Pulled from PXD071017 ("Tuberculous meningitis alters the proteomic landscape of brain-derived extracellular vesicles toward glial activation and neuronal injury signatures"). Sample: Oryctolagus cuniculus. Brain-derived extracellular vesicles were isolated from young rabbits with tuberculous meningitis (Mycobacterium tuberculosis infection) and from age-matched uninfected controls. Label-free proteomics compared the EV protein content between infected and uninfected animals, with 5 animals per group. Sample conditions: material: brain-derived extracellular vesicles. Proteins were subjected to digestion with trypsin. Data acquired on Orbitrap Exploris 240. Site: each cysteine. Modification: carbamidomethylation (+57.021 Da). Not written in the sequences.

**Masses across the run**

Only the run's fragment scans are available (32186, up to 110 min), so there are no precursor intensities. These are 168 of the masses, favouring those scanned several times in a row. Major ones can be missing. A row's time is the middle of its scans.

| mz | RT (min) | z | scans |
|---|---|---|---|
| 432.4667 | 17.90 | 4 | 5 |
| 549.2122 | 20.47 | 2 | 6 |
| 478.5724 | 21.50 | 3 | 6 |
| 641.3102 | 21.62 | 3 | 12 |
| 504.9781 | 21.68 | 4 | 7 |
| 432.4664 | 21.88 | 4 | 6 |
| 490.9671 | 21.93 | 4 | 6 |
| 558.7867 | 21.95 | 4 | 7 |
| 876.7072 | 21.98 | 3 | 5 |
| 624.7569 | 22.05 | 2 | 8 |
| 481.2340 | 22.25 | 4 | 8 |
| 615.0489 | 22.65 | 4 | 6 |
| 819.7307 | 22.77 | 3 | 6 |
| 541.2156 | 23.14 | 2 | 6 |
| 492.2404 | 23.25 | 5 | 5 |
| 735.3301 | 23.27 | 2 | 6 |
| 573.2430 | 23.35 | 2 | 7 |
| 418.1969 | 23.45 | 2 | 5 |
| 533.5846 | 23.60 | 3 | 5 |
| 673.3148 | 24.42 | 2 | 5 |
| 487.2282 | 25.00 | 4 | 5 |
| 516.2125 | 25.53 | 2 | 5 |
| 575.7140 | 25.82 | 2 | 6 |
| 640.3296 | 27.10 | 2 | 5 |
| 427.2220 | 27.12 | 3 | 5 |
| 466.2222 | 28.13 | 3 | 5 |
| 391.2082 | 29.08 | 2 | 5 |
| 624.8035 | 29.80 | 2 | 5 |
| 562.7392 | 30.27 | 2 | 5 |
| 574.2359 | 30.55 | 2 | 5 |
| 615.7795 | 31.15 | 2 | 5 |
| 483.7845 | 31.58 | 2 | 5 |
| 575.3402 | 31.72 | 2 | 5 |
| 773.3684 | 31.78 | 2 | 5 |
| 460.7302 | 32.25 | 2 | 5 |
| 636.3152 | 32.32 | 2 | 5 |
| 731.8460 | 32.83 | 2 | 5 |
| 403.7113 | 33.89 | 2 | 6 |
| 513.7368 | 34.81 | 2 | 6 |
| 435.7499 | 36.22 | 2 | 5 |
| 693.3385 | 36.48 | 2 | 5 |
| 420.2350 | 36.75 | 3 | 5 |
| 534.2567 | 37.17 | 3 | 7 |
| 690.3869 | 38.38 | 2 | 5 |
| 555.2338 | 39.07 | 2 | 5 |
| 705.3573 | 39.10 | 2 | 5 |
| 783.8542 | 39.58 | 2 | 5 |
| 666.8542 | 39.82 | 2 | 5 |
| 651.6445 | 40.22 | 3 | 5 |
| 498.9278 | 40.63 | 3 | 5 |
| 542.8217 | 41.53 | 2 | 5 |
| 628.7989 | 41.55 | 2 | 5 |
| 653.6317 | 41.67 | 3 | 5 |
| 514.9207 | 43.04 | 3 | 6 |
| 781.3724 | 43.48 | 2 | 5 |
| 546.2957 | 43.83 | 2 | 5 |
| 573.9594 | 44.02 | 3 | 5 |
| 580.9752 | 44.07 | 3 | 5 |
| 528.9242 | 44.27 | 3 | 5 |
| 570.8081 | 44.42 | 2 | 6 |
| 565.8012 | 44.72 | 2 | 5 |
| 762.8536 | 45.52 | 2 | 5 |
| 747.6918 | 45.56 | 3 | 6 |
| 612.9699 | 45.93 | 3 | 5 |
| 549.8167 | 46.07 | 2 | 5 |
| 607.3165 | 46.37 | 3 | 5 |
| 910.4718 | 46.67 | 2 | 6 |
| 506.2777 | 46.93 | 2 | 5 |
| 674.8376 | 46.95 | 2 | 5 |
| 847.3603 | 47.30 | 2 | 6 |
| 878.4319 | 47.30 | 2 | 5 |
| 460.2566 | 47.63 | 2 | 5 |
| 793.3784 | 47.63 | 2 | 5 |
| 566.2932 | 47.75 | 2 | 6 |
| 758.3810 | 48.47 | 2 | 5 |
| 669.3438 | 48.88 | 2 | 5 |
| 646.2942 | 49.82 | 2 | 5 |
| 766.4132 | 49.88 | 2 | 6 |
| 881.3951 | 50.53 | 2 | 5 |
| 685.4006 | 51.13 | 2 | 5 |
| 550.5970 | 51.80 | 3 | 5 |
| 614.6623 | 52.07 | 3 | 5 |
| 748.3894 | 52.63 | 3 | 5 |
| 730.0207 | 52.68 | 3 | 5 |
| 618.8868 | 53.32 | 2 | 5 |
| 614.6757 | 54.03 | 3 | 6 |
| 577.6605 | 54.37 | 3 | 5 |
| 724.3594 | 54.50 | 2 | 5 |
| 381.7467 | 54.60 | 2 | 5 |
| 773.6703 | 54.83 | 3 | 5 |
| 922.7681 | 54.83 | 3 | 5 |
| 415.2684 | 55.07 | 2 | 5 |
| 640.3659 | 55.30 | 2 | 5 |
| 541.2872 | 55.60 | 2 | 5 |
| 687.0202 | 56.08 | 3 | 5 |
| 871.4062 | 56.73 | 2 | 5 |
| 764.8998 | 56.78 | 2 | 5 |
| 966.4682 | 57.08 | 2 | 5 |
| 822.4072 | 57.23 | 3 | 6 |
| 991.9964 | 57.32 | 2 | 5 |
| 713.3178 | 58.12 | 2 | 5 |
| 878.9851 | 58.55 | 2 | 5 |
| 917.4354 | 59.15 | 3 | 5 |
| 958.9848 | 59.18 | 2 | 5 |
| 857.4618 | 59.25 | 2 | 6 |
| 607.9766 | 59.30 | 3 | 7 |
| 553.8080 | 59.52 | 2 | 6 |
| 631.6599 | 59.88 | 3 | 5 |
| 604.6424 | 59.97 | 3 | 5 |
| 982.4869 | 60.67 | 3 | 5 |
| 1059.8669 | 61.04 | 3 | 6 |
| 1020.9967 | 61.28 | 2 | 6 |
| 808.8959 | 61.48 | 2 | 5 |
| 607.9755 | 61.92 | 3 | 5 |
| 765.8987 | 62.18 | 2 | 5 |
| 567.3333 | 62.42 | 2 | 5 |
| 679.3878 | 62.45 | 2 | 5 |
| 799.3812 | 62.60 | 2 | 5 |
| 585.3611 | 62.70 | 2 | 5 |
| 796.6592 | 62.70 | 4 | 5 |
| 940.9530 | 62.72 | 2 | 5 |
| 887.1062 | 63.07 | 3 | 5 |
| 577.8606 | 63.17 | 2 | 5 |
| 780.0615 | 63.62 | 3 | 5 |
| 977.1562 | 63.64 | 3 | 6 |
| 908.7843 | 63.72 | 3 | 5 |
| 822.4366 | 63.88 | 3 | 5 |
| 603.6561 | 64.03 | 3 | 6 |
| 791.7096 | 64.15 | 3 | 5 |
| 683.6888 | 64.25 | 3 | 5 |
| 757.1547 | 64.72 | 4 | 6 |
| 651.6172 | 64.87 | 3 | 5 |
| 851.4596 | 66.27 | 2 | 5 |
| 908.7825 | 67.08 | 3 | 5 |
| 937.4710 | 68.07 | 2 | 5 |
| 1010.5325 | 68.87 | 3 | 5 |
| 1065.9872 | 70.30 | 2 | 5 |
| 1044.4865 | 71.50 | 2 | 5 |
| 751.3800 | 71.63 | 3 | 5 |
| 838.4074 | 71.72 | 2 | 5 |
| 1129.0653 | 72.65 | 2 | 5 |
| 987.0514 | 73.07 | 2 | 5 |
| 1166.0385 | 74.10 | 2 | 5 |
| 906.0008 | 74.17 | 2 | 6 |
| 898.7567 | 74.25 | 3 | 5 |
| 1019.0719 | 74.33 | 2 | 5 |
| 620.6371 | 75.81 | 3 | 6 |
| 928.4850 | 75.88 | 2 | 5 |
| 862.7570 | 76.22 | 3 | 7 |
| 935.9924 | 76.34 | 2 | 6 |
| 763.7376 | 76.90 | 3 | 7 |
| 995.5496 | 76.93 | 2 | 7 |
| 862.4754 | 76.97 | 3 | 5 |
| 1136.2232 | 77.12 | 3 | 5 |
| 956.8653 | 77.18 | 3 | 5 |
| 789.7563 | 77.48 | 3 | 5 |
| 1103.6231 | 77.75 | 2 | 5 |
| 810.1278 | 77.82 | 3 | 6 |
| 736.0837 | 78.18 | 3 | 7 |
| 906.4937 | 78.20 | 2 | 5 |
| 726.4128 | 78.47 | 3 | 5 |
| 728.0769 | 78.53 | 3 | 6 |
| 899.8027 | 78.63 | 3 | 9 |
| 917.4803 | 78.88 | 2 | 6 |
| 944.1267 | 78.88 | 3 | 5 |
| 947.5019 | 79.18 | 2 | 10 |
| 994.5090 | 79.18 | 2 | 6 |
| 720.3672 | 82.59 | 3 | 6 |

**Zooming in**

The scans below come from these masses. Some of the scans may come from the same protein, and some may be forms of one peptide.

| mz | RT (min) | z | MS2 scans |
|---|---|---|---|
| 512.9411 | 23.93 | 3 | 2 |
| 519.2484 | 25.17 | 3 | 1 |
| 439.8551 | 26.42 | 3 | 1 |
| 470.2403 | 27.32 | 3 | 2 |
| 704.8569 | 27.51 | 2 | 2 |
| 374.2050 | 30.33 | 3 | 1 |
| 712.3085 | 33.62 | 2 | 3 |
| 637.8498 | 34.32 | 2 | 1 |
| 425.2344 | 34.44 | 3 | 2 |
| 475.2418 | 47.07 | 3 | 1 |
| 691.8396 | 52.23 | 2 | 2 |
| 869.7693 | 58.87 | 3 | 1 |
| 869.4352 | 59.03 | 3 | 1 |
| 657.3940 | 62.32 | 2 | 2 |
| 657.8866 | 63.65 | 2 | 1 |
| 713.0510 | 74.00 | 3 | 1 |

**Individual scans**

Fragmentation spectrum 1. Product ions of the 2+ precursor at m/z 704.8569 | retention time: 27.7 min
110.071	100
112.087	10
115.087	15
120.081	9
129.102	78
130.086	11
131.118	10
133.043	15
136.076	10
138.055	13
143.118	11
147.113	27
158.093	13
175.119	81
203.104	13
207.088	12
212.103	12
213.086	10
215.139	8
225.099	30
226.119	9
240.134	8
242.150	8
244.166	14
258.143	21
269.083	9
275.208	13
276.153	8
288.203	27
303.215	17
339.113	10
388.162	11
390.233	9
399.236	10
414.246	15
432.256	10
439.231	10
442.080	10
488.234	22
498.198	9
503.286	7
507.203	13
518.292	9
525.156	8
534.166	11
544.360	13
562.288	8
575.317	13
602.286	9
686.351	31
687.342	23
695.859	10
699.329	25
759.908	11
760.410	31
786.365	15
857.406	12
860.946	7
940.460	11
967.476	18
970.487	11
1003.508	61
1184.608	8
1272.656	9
Rank 1: HSTILASPNPDEK (0.99)
Ion assignments: [(110.071, "immonium H"), (129.102, "y1-H2O"), (130.086, "y1-NH3"), (147.113, "y1"), (207.088, "b2-H2O"), (225.099, "b2"), (258.143, "y2-H2O"), (276.153, "y2"), (439.231, "b4"), (488.234, "y4"), (602.286, "y5"), (695.859, "precursor-H2O++"), (699.329, "y6"), (786.365, "y7"), (857.406, "y8"), (970.487, "y9"), (1184.608, "y11")]

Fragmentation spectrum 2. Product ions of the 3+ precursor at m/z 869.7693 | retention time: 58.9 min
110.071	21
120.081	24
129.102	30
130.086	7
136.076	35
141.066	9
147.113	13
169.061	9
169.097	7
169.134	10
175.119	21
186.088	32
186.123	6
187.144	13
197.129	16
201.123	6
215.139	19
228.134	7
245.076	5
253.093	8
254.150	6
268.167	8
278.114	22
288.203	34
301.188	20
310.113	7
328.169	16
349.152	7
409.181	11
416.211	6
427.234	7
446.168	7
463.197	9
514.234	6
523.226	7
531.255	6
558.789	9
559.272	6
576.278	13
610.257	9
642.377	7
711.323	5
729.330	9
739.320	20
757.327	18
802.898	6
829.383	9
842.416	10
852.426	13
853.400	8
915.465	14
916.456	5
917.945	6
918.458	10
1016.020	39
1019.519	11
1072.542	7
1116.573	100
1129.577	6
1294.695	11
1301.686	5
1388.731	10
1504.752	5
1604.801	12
Rank 1: ANYNLPVMVTDSGKPPMTSVTDLR as its M+1 isotope (0.99)
Ion assignments: [(136.076, "immonium Y"), (169.061, "b2-NH3"), (169.134, "int PV-CO"), (175.119, "y1"), (186.088, "b2"), (186.123, "int GK"), (197.129, "int PV"), (201.123, "int VT"), (228.134, "int NL"), (278.114, "int NY"), (288.203, "y2"), (328.169, "int PVM"), (349.152, "b3"), (427.234, "int PVMV"), (446.168, "b4-NH3"), (463.197, "b4"), (514.234, "int PPMTS"), (558.789, "y10++"), (576.278, "b5"), (802.898, "y15++"), (852.426, "y16++"), (917.945, "y17++"), (1016.020, "y19++"), (1019.519, "y9"), (1072.542, "y20++"), (1116.573, "y10"), (1129.577, "y21++"), (1301.686, "y12"), (1388.731, "y13"), (1604.801, "y15")]

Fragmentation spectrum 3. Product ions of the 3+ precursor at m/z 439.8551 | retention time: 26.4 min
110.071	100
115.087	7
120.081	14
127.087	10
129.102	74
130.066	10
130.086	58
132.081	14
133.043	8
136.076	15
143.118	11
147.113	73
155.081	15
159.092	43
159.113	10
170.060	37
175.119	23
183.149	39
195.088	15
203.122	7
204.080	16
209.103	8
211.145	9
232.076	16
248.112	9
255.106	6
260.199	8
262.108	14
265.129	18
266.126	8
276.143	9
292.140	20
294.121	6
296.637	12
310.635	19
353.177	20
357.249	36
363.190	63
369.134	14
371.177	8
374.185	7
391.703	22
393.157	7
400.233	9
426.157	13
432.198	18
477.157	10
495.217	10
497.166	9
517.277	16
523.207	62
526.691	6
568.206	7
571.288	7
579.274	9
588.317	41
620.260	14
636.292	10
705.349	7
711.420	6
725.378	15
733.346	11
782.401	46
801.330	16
Rank 1: CAPSDTGGDQGPR (0.60); or DCVDSSCSFLK (0.05)
Ion assignments for the leading candidate: [(133.043, "a1"), (175.119, "y1"), (204.080, "a2"), (232.076, "b2"), (495.217, "y10++"), (579.274, "y12++")]

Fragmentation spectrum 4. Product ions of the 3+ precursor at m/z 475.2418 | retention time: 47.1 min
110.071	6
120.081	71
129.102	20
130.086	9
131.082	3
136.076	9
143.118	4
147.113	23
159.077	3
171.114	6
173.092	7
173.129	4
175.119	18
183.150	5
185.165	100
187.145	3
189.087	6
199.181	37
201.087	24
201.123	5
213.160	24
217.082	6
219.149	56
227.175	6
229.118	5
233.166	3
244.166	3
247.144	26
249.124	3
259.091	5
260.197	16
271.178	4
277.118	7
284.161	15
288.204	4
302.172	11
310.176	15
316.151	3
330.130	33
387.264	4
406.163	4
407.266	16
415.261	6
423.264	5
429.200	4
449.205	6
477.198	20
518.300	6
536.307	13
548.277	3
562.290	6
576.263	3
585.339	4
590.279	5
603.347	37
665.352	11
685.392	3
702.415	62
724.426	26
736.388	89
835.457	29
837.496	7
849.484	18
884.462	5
Rank 1: LTSIPCSEEFLK (0.98)
Ion assignments: [(120.081, "immonium F"), (129.102, "y1-H2O"), (130.086, "y1-NH3"), (147.113, "y1"), (187.145, "a2"), (260.197, "y2"), (284.161, "b3-H2O"), (302.172, "b3"), (387.264, "a4"), (407.266, "y3"), (415.261, "b4"), (518.300, "y4-H2O"), (536.307, "y4"), (665.352, "y5")]

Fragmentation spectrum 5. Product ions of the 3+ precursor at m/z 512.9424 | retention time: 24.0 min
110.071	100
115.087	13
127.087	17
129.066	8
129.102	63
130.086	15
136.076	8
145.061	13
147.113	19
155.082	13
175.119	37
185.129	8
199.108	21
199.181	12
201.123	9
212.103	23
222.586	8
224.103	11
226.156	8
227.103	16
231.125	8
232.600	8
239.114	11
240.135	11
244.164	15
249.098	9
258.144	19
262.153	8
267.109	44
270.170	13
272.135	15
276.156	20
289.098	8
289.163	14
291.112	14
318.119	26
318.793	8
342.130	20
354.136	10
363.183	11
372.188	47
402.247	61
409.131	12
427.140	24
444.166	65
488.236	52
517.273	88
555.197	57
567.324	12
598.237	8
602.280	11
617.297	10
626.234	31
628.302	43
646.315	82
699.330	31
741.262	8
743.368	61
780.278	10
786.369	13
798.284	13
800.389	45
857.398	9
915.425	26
Compared with scan 1, the neutral mass is about 128.11 Da heavier. The peaks in common include that scan's y1, y2, y4, y5, y6, y7 and y8. Shifted by that mass: that scan's b4 to 567.324 (b5 here).
Rank 1: KHSTILASPNPDEK (0.90)
Ion assignments: [(110.071, "immonium H"), (129.102, "y1-H2O"), (130.086, "y1-NH3"), (147.113, "y1"), (258.144, "y2-H2O"), (276.156, "y2"), (488.236, "y4"), (567.324, "b5"), (602.280, "y5"), (699.330, "y6"), (786.369, "y7"), (857.398, "y8")]

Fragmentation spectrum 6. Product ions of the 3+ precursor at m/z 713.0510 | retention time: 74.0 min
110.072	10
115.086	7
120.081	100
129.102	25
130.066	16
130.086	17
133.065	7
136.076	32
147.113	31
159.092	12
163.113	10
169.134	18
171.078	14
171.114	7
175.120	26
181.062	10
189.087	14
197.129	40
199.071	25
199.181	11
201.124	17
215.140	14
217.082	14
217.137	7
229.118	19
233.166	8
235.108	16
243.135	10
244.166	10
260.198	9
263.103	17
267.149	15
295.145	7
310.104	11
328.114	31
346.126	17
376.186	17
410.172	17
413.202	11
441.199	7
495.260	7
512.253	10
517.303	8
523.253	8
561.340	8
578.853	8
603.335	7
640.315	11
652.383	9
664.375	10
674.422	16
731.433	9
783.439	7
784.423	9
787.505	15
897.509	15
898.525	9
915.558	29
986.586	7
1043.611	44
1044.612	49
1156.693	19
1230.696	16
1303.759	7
Rank 1: ESEIIDFFLGAALKDEVLK (0.99)
Ion assignments: [(120.081, "immonium F"), (129.102, "y1-H2O"), (130.086, "y1-NH3"), (147.113, "y1"), (171.114, "int LG"), (189.087, "a2"), (199.071, "b2-H2O"), (201.124, "int ID-CO"), (215.140, "int EI-CO"), (217.082, "b2"), (229.118, "int ID"), (235.108, "int DF-CO"), (243.135, "int EI"), (260.198, "y2"), (263.103, "int DF"), (267.149, "int FF-CO"), (295.145, "int FF"), (328.114, "b3-H2O"), (346.126, "b3"), (376.186, "int IDF"), (410.172, "int DFF"), (441.199, "b4-H2O"), (523.253, "int IDFF"), (578.853, "y11++"), (603.335, "y5"), (652.383, "y12++"), (731.433, "y6"), (783.439, "y14++"), (898.525, "y8-NH3"), (915.558, "y8"), (986.586, "y9"), (1043.611, "y10"), (1044.612, "y10 isotope"), (1156.693, "y11"), (1303.759, "y12")]

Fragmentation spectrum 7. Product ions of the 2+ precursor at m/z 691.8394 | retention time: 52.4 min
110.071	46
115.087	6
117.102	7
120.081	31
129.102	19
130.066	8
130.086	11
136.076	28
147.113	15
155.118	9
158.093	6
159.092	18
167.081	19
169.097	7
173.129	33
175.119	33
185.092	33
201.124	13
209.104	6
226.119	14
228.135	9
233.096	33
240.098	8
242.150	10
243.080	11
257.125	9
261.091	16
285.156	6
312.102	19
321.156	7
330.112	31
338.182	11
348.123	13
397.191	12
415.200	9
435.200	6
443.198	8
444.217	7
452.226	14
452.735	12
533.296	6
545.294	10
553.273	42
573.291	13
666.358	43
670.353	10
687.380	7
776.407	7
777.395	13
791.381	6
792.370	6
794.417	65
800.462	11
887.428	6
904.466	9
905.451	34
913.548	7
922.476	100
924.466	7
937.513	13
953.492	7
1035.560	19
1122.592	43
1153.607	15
Rank 1: EMSIQQLTNYR (0.99)
Ion assignments: [(136.076, "immonium Y"), (158.093, "y1-NH3"), (173.129, "int SI-CO"), (175.119, "y1"), (201.124, "int SI"), (233.096, "a2"), (242.150, "int IQ"), (243.080, "b2-H2O"), (257.125, "int QQ"), (261.091, "b2"), (321.156, "y2-NH3"), (330.112, "b3-H2O"), (338.182, "y2"), (348.123, "b3"), (435.200, "y3-NH3"), (443.198, "b4-H2O"), (452.226, "y3"), (452.735, "y7-H2O++"), (553.273, "y4"), (666.358, "y5"), (776.407, "y6-H2O"), (777.395, "y6-NH3"), (794.417, "y6"), (904.466, "y7-H2O"), (905.451, "y7-NH3"), (922.476, "y7"), (1035.560, "y8"), (1122.592, "y9")]

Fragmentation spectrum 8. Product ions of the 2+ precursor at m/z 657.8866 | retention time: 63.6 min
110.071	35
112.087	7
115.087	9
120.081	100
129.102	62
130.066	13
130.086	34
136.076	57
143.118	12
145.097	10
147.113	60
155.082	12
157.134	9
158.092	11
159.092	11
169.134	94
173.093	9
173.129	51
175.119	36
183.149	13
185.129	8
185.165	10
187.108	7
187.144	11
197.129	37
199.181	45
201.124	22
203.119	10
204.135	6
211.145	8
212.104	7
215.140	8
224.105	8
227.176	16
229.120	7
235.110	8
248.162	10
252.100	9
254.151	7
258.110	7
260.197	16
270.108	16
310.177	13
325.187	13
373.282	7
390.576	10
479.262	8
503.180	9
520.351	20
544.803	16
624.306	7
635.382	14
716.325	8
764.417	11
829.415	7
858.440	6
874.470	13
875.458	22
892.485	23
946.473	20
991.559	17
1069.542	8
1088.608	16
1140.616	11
Rank 1: LLPVQEN[Deamidated]FLLK (0.99)
Ion assignments: [(120.081, "immonium F"), (129.102, "y1-H2O"), (130.086, "y1-NH3"), (147.113, "y1"), (199.181, "a2"), (227.176, "b2"), (260.197, "y2"), (325.187, "int PVQ"), (373.282, "y3"), (520.351, "y4"), (544.803, "y9++"), (635.382, "y5"), (716.325, "int PVQEN[Deamidated]F"), (764.417, "y6"), (874.470, "y7-H2O"), (875.458, "y7-NH3"), (892.485, "y7"), (991.559, "y8"), (1088.608, "y9")]

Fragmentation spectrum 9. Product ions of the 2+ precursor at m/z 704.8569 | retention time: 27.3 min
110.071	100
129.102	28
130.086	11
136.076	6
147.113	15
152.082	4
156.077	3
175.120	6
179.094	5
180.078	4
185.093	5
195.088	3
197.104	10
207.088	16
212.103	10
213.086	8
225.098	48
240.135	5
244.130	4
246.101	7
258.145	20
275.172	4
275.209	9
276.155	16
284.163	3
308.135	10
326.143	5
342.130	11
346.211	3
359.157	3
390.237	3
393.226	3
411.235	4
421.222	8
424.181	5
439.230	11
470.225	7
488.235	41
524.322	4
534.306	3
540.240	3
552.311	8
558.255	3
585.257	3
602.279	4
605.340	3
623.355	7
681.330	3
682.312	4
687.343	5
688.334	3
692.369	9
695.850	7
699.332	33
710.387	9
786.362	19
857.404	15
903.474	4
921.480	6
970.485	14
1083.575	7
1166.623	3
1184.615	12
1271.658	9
Same precursor as scan 1 and at about the same time. The peaks in common include that scan's y2, y4, y5, y6, y7, y8, y9 and y11.
Rank 1: HSTILASPNPDEK (0.99)
Ion assignments: [(110.071, "immonium H"), (129.102, "y1-H2O"), (130.086, "y1-NH3"), (147.113, "y1"), (185.093, "int SP"), (197.104, "a2"), (207.088, "b2-H2O"), (212.103, "int PN"), (213.086, "int PD"), (225.098, "b2"), (258.145, "y2-H2O"), (276.155, "y2"), (308.135, "b3-H2O"), (326.143, "b3"), (342.130, "int PDE"), (411.235, "a4"), (421.222, "b4-H2O"), (424.181, "int PNPD"), (439.230, "b4"), (470.225, "y4-H2O"), (488.235, "y4"), (524.322, "a5"), (534.306, "b5-H2O"), (552.311, "b5"), (585.257, "y5-NH3"), (602.279, "y5"), (605.340, "b6-H2O"), (623.355, "b6"), (682.312, "y6-NH3"), (692.369, "b7-H2O"), (695.850, "precursor-H2O++"), (699.332, "y6"), (710.387, "b7"), (786.362, "y7"), (857.404, "y8"), (903.474, "b9-H2O"), (921.480, "b9"), (970.485, "y9"), (1083.575, "y10"), (1184.615, "y11"), (1271.658, "y12")]

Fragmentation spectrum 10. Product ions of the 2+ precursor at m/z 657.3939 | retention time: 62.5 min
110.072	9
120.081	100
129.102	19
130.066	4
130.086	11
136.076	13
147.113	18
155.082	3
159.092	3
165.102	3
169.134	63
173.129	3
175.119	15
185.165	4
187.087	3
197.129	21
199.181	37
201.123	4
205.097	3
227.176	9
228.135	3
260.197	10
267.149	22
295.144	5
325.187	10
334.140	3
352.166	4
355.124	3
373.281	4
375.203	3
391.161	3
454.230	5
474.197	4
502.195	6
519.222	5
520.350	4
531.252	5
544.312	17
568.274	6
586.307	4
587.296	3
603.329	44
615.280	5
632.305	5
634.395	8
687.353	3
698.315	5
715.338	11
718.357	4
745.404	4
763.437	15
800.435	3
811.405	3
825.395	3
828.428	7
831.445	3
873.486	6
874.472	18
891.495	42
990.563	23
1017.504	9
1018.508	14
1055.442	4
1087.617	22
Compared with scan 8, this peptide measures about 0.99 Da lighter. Recurring here: that scan's b2, y1, y2, y3 and y4. Moved by the same mass: scan 8's y5 to 634.395, y6 to 763.437, y7 to 891.495, y8 to 990.563, y9 to 1087.617.
Rank 1: LLPVQENFLLK (0.99)
Ion assignments: [(120.081, "immonium F"), (129.102, "y1-H2O"), (130.086, "y1-NH3"), (147.113, "y1"), (169.134, "int PV-CO"), (197.129, "int PV"), (199.181, "a2"), (227.176, "b2"), (228.135, "int VQ"), (260.197, "y2"), (325.187, "int PVQ"), (373.281, "y3"), (375.203, "int NFL"), (391.161, "int ENF"), (454.230, "int PVQE"), (519.222, "int QENF"), (520.350, "y4"), (544.312, "y9++"), (568.274, "int PVQEN"), (634.395, "y5"), (715.338, "int PVQENF"), (763.437, "y6"), (873.486, "y7-H2O"), (874.472, "y7-NH3"), (891.495, "y7"), (990.563, "y8"), (1087.617, "y9")]
Likely co-fragmented peptide: FFGEIDPSLMR/2 at m/z 656.33, with y1 175.119, b2 295.144, b3 352.166, y5 603.329, y6 718.357, y7 831.445, y9 1017.504

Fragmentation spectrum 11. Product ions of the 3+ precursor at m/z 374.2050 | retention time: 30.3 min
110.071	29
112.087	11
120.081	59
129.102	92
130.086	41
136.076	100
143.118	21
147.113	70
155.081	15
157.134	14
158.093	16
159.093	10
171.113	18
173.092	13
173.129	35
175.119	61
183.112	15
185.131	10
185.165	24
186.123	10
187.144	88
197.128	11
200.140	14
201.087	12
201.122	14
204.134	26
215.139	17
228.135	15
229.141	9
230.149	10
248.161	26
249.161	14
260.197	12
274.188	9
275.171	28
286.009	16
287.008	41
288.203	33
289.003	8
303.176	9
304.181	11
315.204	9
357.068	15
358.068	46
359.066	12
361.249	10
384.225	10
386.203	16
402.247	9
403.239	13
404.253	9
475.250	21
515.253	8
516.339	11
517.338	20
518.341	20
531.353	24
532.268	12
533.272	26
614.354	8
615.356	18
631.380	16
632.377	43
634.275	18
Rank 1: KSVMSLAEAGK (0.99)
Ion assignments: [(129.102, "y1-H2O"), (130.086, "y1-NH3"), (147.113, "y1"), (186.123, "y2-H2O"), (204.134, "y2"), (275.171, "y3"), (315.204, "b3"), (386.203, "y4-H2O"), (475.250, "y5"), (533.272, "b5")]

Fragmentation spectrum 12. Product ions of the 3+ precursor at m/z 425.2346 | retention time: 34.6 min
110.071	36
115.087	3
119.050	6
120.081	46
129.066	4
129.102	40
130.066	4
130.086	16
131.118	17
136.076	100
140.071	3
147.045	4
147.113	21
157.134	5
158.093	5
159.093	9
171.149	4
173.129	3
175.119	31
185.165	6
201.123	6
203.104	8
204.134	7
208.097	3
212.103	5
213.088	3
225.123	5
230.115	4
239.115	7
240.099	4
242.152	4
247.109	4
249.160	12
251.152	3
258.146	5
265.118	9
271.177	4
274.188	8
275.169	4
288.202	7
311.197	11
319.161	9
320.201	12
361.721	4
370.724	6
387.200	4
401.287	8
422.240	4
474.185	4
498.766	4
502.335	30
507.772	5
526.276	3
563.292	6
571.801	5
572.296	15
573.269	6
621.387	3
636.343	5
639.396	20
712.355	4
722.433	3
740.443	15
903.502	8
Rank 1: LQEYTHTILR (0.99)
Ion assignments: [(110.071, "immonium H"), (136.076, "immonium Y"), (158.093, "y1-NH3"), (175.119, "y1"), (225.123, "b2-NH3"), (239.115, "int TH"), (242.152, "b2"), (247.109, "int YT-H2O"), (265.118, "int YT"), (271.177, "y2-NH3"), (288.202, "y2"), (311.197, "y5-H2O++"), (320.201, "y5++"), (361.721, "y6-H2O++"), (370.724, "y6++"), (401.287, "y3"), (502.335, "y4"), (507.772, "y8-H2O++"), (571.801, "y9-H2O++"), (572.296, "y9-NH3++"), (621.387, "y5-H2O"), (639.396, "y5"), (722.433, "y6-H2O"), (740.443, "y6"), (903.502, "y7")]

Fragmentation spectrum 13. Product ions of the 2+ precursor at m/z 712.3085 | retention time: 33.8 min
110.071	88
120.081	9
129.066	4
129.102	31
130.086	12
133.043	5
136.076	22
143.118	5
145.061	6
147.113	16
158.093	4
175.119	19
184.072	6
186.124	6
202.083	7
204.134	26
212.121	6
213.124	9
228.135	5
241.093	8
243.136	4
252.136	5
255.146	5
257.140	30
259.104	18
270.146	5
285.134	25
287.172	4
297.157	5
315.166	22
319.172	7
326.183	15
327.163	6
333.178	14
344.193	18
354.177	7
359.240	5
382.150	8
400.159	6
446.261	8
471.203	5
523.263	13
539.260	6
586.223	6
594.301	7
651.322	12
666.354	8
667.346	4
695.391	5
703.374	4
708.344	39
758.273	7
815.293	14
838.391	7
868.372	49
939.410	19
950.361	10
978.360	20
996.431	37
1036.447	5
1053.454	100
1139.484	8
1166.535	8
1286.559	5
Rank 1: HFDADGN[Deamidated]GYIEGK (0.98)
Ion assignments: [(110.071, "immonium H"), (120.081, "immonium F"), (129.102, "y1-H2O"), (130.086, "y1-NH3"), (136.076, "immonium Y"), (147.113, "y1"), (186.124, "y2-H2O"), (204.134, "y2"), (243.136, "int IE"), (257.140, "a2"), (285.134, "b2"), (315.166, "y3-H2O"), (333.178, "y3"), (382.150, "b3-H2O"), (400.159, "b3"), (446.261, "y4"), (471.203, "b4"), (586.223, "b5"), (666.354, "y6"), (758.273, "b7"), (815.293, "b8"), (838.391, "y8"), (950.361, "a9"), (978.360, "b9"), (1139.484, "y11"), (1286.559, "y12")]

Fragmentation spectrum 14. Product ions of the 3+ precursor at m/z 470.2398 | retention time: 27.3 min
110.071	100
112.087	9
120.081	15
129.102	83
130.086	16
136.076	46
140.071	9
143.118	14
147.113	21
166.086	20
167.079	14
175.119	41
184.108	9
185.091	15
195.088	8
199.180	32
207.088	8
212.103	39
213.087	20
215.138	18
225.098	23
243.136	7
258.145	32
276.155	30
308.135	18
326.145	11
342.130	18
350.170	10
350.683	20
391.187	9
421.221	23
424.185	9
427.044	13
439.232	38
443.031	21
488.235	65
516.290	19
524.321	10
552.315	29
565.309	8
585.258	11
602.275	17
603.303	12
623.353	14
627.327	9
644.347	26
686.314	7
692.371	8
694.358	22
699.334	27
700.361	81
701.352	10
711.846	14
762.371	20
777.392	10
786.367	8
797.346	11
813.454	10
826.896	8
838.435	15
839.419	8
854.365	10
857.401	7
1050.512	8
The same neutral mass as scan 1, at another charge and at about the same time. Recurring here: that scan's b4, y1, y2, y4, y5, y6, y7 and y8.
Rank 1: HSTILASPNPDEK (0.99)
Ion assignments: [(110.071, "immonium H"), (129.102, "y1-H2O"), (130.086, "y1-NH3"), (147.113, "y1"), (184.108, "int PN-CO"), (185.091, "int SP"), (207.088, "b2-H2O"), (212.103, "int PN"), (213.087, "int PD"), (215.138, "int TI"), (225.098, "b2"), (258.145, "y2-H2O"), (276.155, "y2"), (308.135, "b3-H2O"), (326.145, "b3"), (342.130, "int PDE"), (350.170, "y6++"), (391.187, "y3"), (421.221, "b4-H2O"), (424.185, "int PNPD"), (439.232, "b4"), (488.235, "y4"), (524.321, "a5"), (552.315, "b5"), (585.258, "y5-NH3"), (602.275, "y5"), (623.353, "b6"), (627.327, "y12-H2O++"), (692.371, "b7-H2O"), (699.334, "y6"), (786.367, "y7"), (857.401, "y8")]

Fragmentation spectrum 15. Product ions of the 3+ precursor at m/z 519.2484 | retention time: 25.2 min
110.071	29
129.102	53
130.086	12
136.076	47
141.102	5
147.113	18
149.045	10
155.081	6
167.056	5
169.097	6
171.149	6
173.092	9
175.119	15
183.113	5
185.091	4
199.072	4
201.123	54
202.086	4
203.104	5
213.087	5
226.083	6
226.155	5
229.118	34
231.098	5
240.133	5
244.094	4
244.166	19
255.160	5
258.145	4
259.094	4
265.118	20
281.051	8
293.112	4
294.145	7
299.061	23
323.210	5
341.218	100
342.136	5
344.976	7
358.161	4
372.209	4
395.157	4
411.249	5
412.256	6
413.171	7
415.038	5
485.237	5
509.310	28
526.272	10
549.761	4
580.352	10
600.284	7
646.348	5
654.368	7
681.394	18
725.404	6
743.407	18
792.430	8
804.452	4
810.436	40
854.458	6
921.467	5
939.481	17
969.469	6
Rank 1: ENITEDEAKDVHR (0.90)
Ion assignments: [(110.071, "immonium H"), (175.119, "y1"), (226.083, "b2-H2O"), (244.094, "b2"), (411.249, "y3"), (485.237, "y8++"), (526.272, "y4"), (549.761, "y9++"), (600.284, "y10++"), (654.368, "y5"), (725.404, "y6"), (854.458, "y7"), (969.469, "y8")]
Likely co-fragmented peptide: VEETAPAPPK/2 at m/z 519.78, with y1 147.113, b2 229.118, y2 244.166, y3 341.218, b3 358.161, y4 412.256, y5 509.310, y7 681.394, y8 810.436, y9 939.481

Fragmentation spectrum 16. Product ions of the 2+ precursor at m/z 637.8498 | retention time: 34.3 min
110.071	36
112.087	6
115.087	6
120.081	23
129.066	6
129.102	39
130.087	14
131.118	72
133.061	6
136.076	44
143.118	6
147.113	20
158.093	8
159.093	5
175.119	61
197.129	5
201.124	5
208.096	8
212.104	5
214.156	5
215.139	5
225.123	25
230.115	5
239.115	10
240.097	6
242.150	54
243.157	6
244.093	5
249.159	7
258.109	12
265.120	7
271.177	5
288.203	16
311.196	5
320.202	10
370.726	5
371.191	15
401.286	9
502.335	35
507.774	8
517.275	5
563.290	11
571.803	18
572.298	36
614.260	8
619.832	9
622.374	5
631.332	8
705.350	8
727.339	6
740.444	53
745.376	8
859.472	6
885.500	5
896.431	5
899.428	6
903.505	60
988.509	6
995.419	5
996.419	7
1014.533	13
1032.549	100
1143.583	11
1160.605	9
Rank 1: LQEYTHTILR as its M+1 isotope (0.99)
Ion assignments: [(110.071, "immonium H"), (112.087, "immonium R-NH3"), (136.076, "immonium Y"), (158.093, "y1-NH3"), (175.119, "y1"), (197.129, "int TI-H2O"), (214.156, "a2"), (215.139, "int TI"), (225.123, "b2-NH3"), (230.115, "int QE-CO"), (239.115, "int TH"), (240.097, "int QE-H2O"), (242.150, "b2"), (258.109, "int QE"), (265.120, "int YT"), (271.177, "y2-NH3"), (288.203, "y2"), (311.196, "y5-H2O++"), (320.202, "y5++"), (370.726, "y6++"), (371.191, "b3"), (401.286, "y3"), (502.335, "y4"), (507.774, "y8-H2O++"), (571.803, "y9-H2O++"), (572.298, "y9-NH3++"), (740.444, "y6"), (885.500, "y7-H2O"), (903.505, "y7"), (1014.533, "y8-H2O"), (1032.549, "y8"), (1143.583, "y9-NH3"), (1160.605, "y9")]

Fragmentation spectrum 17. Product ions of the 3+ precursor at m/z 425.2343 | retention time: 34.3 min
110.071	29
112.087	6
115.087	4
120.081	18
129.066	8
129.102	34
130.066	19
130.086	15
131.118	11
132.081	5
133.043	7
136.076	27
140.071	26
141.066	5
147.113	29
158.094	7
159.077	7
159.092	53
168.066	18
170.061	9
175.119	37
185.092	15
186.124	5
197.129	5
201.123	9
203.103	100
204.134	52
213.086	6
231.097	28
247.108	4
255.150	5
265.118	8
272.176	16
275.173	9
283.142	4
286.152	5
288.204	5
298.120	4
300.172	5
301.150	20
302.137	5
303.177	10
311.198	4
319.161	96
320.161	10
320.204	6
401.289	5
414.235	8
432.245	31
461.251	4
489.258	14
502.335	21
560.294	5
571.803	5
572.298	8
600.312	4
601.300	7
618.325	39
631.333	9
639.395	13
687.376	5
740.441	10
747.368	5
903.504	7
Same precursor as scan 12 and at about the same time. Shared peaks include scan 12's y1, y2, y3, y4, y5, y5++, y6 and y7.
Rank 1: LQEYTHTILR (0.99)
Ion assignments: [(110.071, "immonium H"), (112.087, "immonium R-NH3"), (136.076, "immonium Y"), (158.094, "y1-NH3"), (175.119, "y1"), (288.204, "y2"), (311.198, "y5-H2O++"), (320.204, "y5++"), (401.289, "y3"), (502.335, "y4"), (571.803, "y9-H2O++"), (572.298, "y9-NH3++"), (639.395, "y5"), (740.441, "y6"), (903.504, "y7")]
Likely co-fragmented peptide: TEWLDGK/2 at m/z 424.71, with y1 147.113, y2 204.134, b2 231.097, y3 319.161, y4 432.245, y5 618.325, y6 747.368

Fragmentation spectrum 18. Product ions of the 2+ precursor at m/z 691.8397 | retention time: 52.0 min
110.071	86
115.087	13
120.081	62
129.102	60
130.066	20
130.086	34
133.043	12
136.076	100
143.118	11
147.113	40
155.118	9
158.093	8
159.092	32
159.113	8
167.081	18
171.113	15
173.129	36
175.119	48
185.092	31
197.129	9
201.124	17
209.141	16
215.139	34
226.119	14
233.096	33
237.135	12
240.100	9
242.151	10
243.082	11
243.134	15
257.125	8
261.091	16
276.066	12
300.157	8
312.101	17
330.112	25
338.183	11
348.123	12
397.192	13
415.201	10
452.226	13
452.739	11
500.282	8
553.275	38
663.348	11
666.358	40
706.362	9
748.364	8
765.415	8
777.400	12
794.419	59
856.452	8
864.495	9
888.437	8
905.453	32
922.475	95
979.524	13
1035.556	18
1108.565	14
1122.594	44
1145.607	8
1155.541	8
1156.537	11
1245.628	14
Same precursor as scan 7 and at about the same time. Recurring here: scan 7's y2, y3, y4, y5, y6, y7, y8 and y9.
Rank 1: EMSIQQLTNYR (0.99)
Ion assignments: [(136.076, "immonium Y"), (158.093, "y1-NH3"), (173.129, "int SI-CO"), (175.119, "y1"), (197.129, "int LT-H2O"), (201.124, "int SI"), (215.139, "int LT"), (233.096, "a2"), (242.151, "int IQ"), (243.082, "b2-H2O"), (257.125, "int QQ"), (261.091, "b2"), (330.112, "b3-H2O"), (338.183, "y2"), (348.123, "b3"), (452.226, "y3"), (452.739, "y7-H2O++"), (553.275, "y4"), (666.358, "y5"), (794.419, "y6"), (905.453, "y7-NH3"), (922.475, "y7"), (1035.556, "y8"), (1122.594, "y9")]

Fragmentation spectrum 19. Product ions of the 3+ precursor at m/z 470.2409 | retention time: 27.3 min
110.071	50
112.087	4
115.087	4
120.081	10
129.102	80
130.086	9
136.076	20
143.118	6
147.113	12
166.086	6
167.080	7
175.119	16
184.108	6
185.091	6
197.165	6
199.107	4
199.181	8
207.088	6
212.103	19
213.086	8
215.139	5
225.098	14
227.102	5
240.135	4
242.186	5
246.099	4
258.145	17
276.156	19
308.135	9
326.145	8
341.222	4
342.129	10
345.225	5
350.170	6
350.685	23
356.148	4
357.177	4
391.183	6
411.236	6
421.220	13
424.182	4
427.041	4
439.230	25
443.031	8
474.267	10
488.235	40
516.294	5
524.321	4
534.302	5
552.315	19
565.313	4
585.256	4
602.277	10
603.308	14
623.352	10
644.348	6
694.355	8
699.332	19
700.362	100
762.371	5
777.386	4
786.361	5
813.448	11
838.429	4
The same neutral mass as scan 1, in a different charge state and at about the same time. Recurring here: scan 1's b2, b4, y1, y2, y4, y5, y6 and y7.
Rank 1: HSTILASPNPDEK (0.99)
Ion assignments: [(110.071, "immonium H"), (129.102, "y1-H2O"), (130.086, "y1-NH3"), (147.113, "y1"), (207.088, "b2-H2O"), (225.098, "b2"), (258.145, "y2-H2O"), (276.156, "y2"), (308.135, "b3-H2O"), (326.145, "b3"), (342.129, "int PDE"), (350.170, "y6++"), (391.183, "y3"), (411.236, "a4"), (421.220, "b4-H2O"), (424.182, "int PNPD"), (439.230, "b4"), (488.235, "y4"), (524.321, "a5"), (534.302, "b5-H2O"), (552.315, "b5"), (585.256, "y5-NH3"), (602.277, "y5"), (623.352, "b6"), (699.332, "y6"), (786.361, "y7")]

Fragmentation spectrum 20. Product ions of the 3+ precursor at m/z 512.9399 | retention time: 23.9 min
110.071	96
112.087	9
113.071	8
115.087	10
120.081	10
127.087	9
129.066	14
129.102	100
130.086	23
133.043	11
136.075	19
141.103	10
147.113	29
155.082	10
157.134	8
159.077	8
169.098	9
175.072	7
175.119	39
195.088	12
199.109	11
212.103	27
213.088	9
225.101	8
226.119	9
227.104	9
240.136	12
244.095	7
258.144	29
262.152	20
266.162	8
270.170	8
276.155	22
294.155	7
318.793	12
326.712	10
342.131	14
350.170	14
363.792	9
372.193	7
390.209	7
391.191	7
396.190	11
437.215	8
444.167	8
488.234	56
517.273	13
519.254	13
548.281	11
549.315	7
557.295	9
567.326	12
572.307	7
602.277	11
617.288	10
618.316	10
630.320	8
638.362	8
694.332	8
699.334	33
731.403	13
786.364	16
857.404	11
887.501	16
The same precursor as scan 5 and at about the same time. The peaks in common include scan 5's b5, y1, y2, y4, y5, y6, y7 and y8.
Rank 1: KHSTILASPNPDEK (0.99)
Ion assignments: [(110.071, "immonium H"), (129.102, "y1-H2O"), (130.086, "y1-NH3"), (147.113, "y1"), (258.144, "y2-H2O"), (266.162, "b2"), (276.155, "y2"), (342.131, "int PDE"), (350.170, "y6++"), (396.190, "int SPNP"), (437.215, "b4-NH3"), (488.234, "y4"), (549.315, "b5-H2O"), (567.326, "b5"), (602.277, "y5"), (699.334, "y6"), (786.364, "y7"), (857.404, "y8")]
Likely co-fragmented peptide: HGVIVAADSR/2 at m/z 512.78, with y1 175.119, b2 195.088, y2 262.152, b3 294.155, y5 519.254, y7 731.403, y9 887.501

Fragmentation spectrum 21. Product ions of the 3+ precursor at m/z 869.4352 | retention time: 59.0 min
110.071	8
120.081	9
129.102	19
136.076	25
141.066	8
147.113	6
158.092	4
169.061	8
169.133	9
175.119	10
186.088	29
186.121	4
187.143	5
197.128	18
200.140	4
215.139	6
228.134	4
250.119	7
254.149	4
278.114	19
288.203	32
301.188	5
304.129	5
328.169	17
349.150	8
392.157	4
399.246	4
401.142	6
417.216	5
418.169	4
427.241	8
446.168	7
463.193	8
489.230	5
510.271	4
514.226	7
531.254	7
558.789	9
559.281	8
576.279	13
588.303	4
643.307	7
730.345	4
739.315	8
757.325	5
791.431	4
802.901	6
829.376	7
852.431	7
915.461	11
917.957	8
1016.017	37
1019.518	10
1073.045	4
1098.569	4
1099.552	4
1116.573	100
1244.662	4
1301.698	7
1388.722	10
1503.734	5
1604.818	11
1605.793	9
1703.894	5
Rank 1: ANYNLPVMVTDSGKPPMTSVTDLR (0.99)
Ion assignments: [(136.076, "immonium Y"), (158.092, "a2"), (169.061, "b2-NH3"), (169.133, "int PV-CO"), (175.119, "y1"), (186.088, "b2"), (197.128, "int PV"), (200.140, "int NL-CO"), (228.134, "int NL"), (250.119, "int NY-CO"), (278.114, "int NY"), (288.203, "y2"), (328.169, "int PVM"), (349.150, "b3"), (392.157, "int NYN"), (427.241, "int PVMV"), (446.168, "b4-NH3"), (463.193, "b4"), (558.789, "y10++"), (576.279, "b5"), (791.431, "y7"), (802.901, "y15++"), (852.431, "y16++"), (917.957, "y17++"), (1016.017, "y19++"), (1019.518, "y9"), (1098.569, "y10-H2O"), (1099.552, "y10-NH3"), (1116.573, "y10"), (1244.662, "y11"), (1301.698, "y12"), (1388.722, "y13"), (1503.734, "y14")]

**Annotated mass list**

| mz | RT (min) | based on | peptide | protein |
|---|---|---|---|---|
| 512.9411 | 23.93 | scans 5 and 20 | KHSTILASPNPDEK | STX1A |
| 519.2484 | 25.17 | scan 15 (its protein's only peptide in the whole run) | ENITEDEAKDVHR | BROX (rests on one peptide) |
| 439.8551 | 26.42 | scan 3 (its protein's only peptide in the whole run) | CAPSDTGGDQGPR (uncertain) | Zinc finger CCCH-type containing 12D (G1STK4), if the peptide is right (rests on one peptide) |
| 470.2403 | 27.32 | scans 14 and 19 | HSTILASPNPDEK | STX1A |
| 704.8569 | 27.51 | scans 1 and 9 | HSTILASPNPDEK | STX1A |
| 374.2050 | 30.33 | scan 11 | KSVMSLAEAGK | CALB2 |
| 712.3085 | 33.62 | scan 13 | HFDADGN[Deamidated]GYIEGK | CALB2 |
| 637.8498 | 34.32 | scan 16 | LQEYTHTILR as its M+1 isotope | CALB2 |
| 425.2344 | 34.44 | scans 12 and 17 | LQEYTHTILR | CALB2 |
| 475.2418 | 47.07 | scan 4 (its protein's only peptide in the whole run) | LTSIPCSEEFLK | Amine oxidase (G1SFW8) (rests on one peptide) |
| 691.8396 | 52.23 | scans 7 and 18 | EMSIQQLTNYR | CALB2 |
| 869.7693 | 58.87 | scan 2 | ANYNLPVMVTDSGKPPMTSVTDLR as its M+1 isotope | CDH13 |
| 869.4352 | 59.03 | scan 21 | ANYNLPVMVTDSGKPPMTSVTDLR | CDH13 |
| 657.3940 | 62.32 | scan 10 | LLPVQENFLLK | CALB2 |
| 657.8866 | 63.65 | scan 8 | LLPVQEN[Deamidated]FLLK | CALB2 |
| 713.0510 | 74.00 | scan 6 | ESEIIDFFLGAALKDEVLK | a variant or close relative of RPS2 |

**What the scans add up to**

- Scans 1, 5, 9, 14, 19 and 20: 2 peptides of Syntaxin-1A (STX1A, G1TDF1). These scans cover residues 85-98 of its 315 residues.
- Scans 7, 8, 10, 11, 12, 13, 16, 17 and 18: 5 peptides of Calretinin (CALB2, G1T9U6). These scans cover residues 27-39, 152-161, 179-189 and 234-255 of its 271 residues.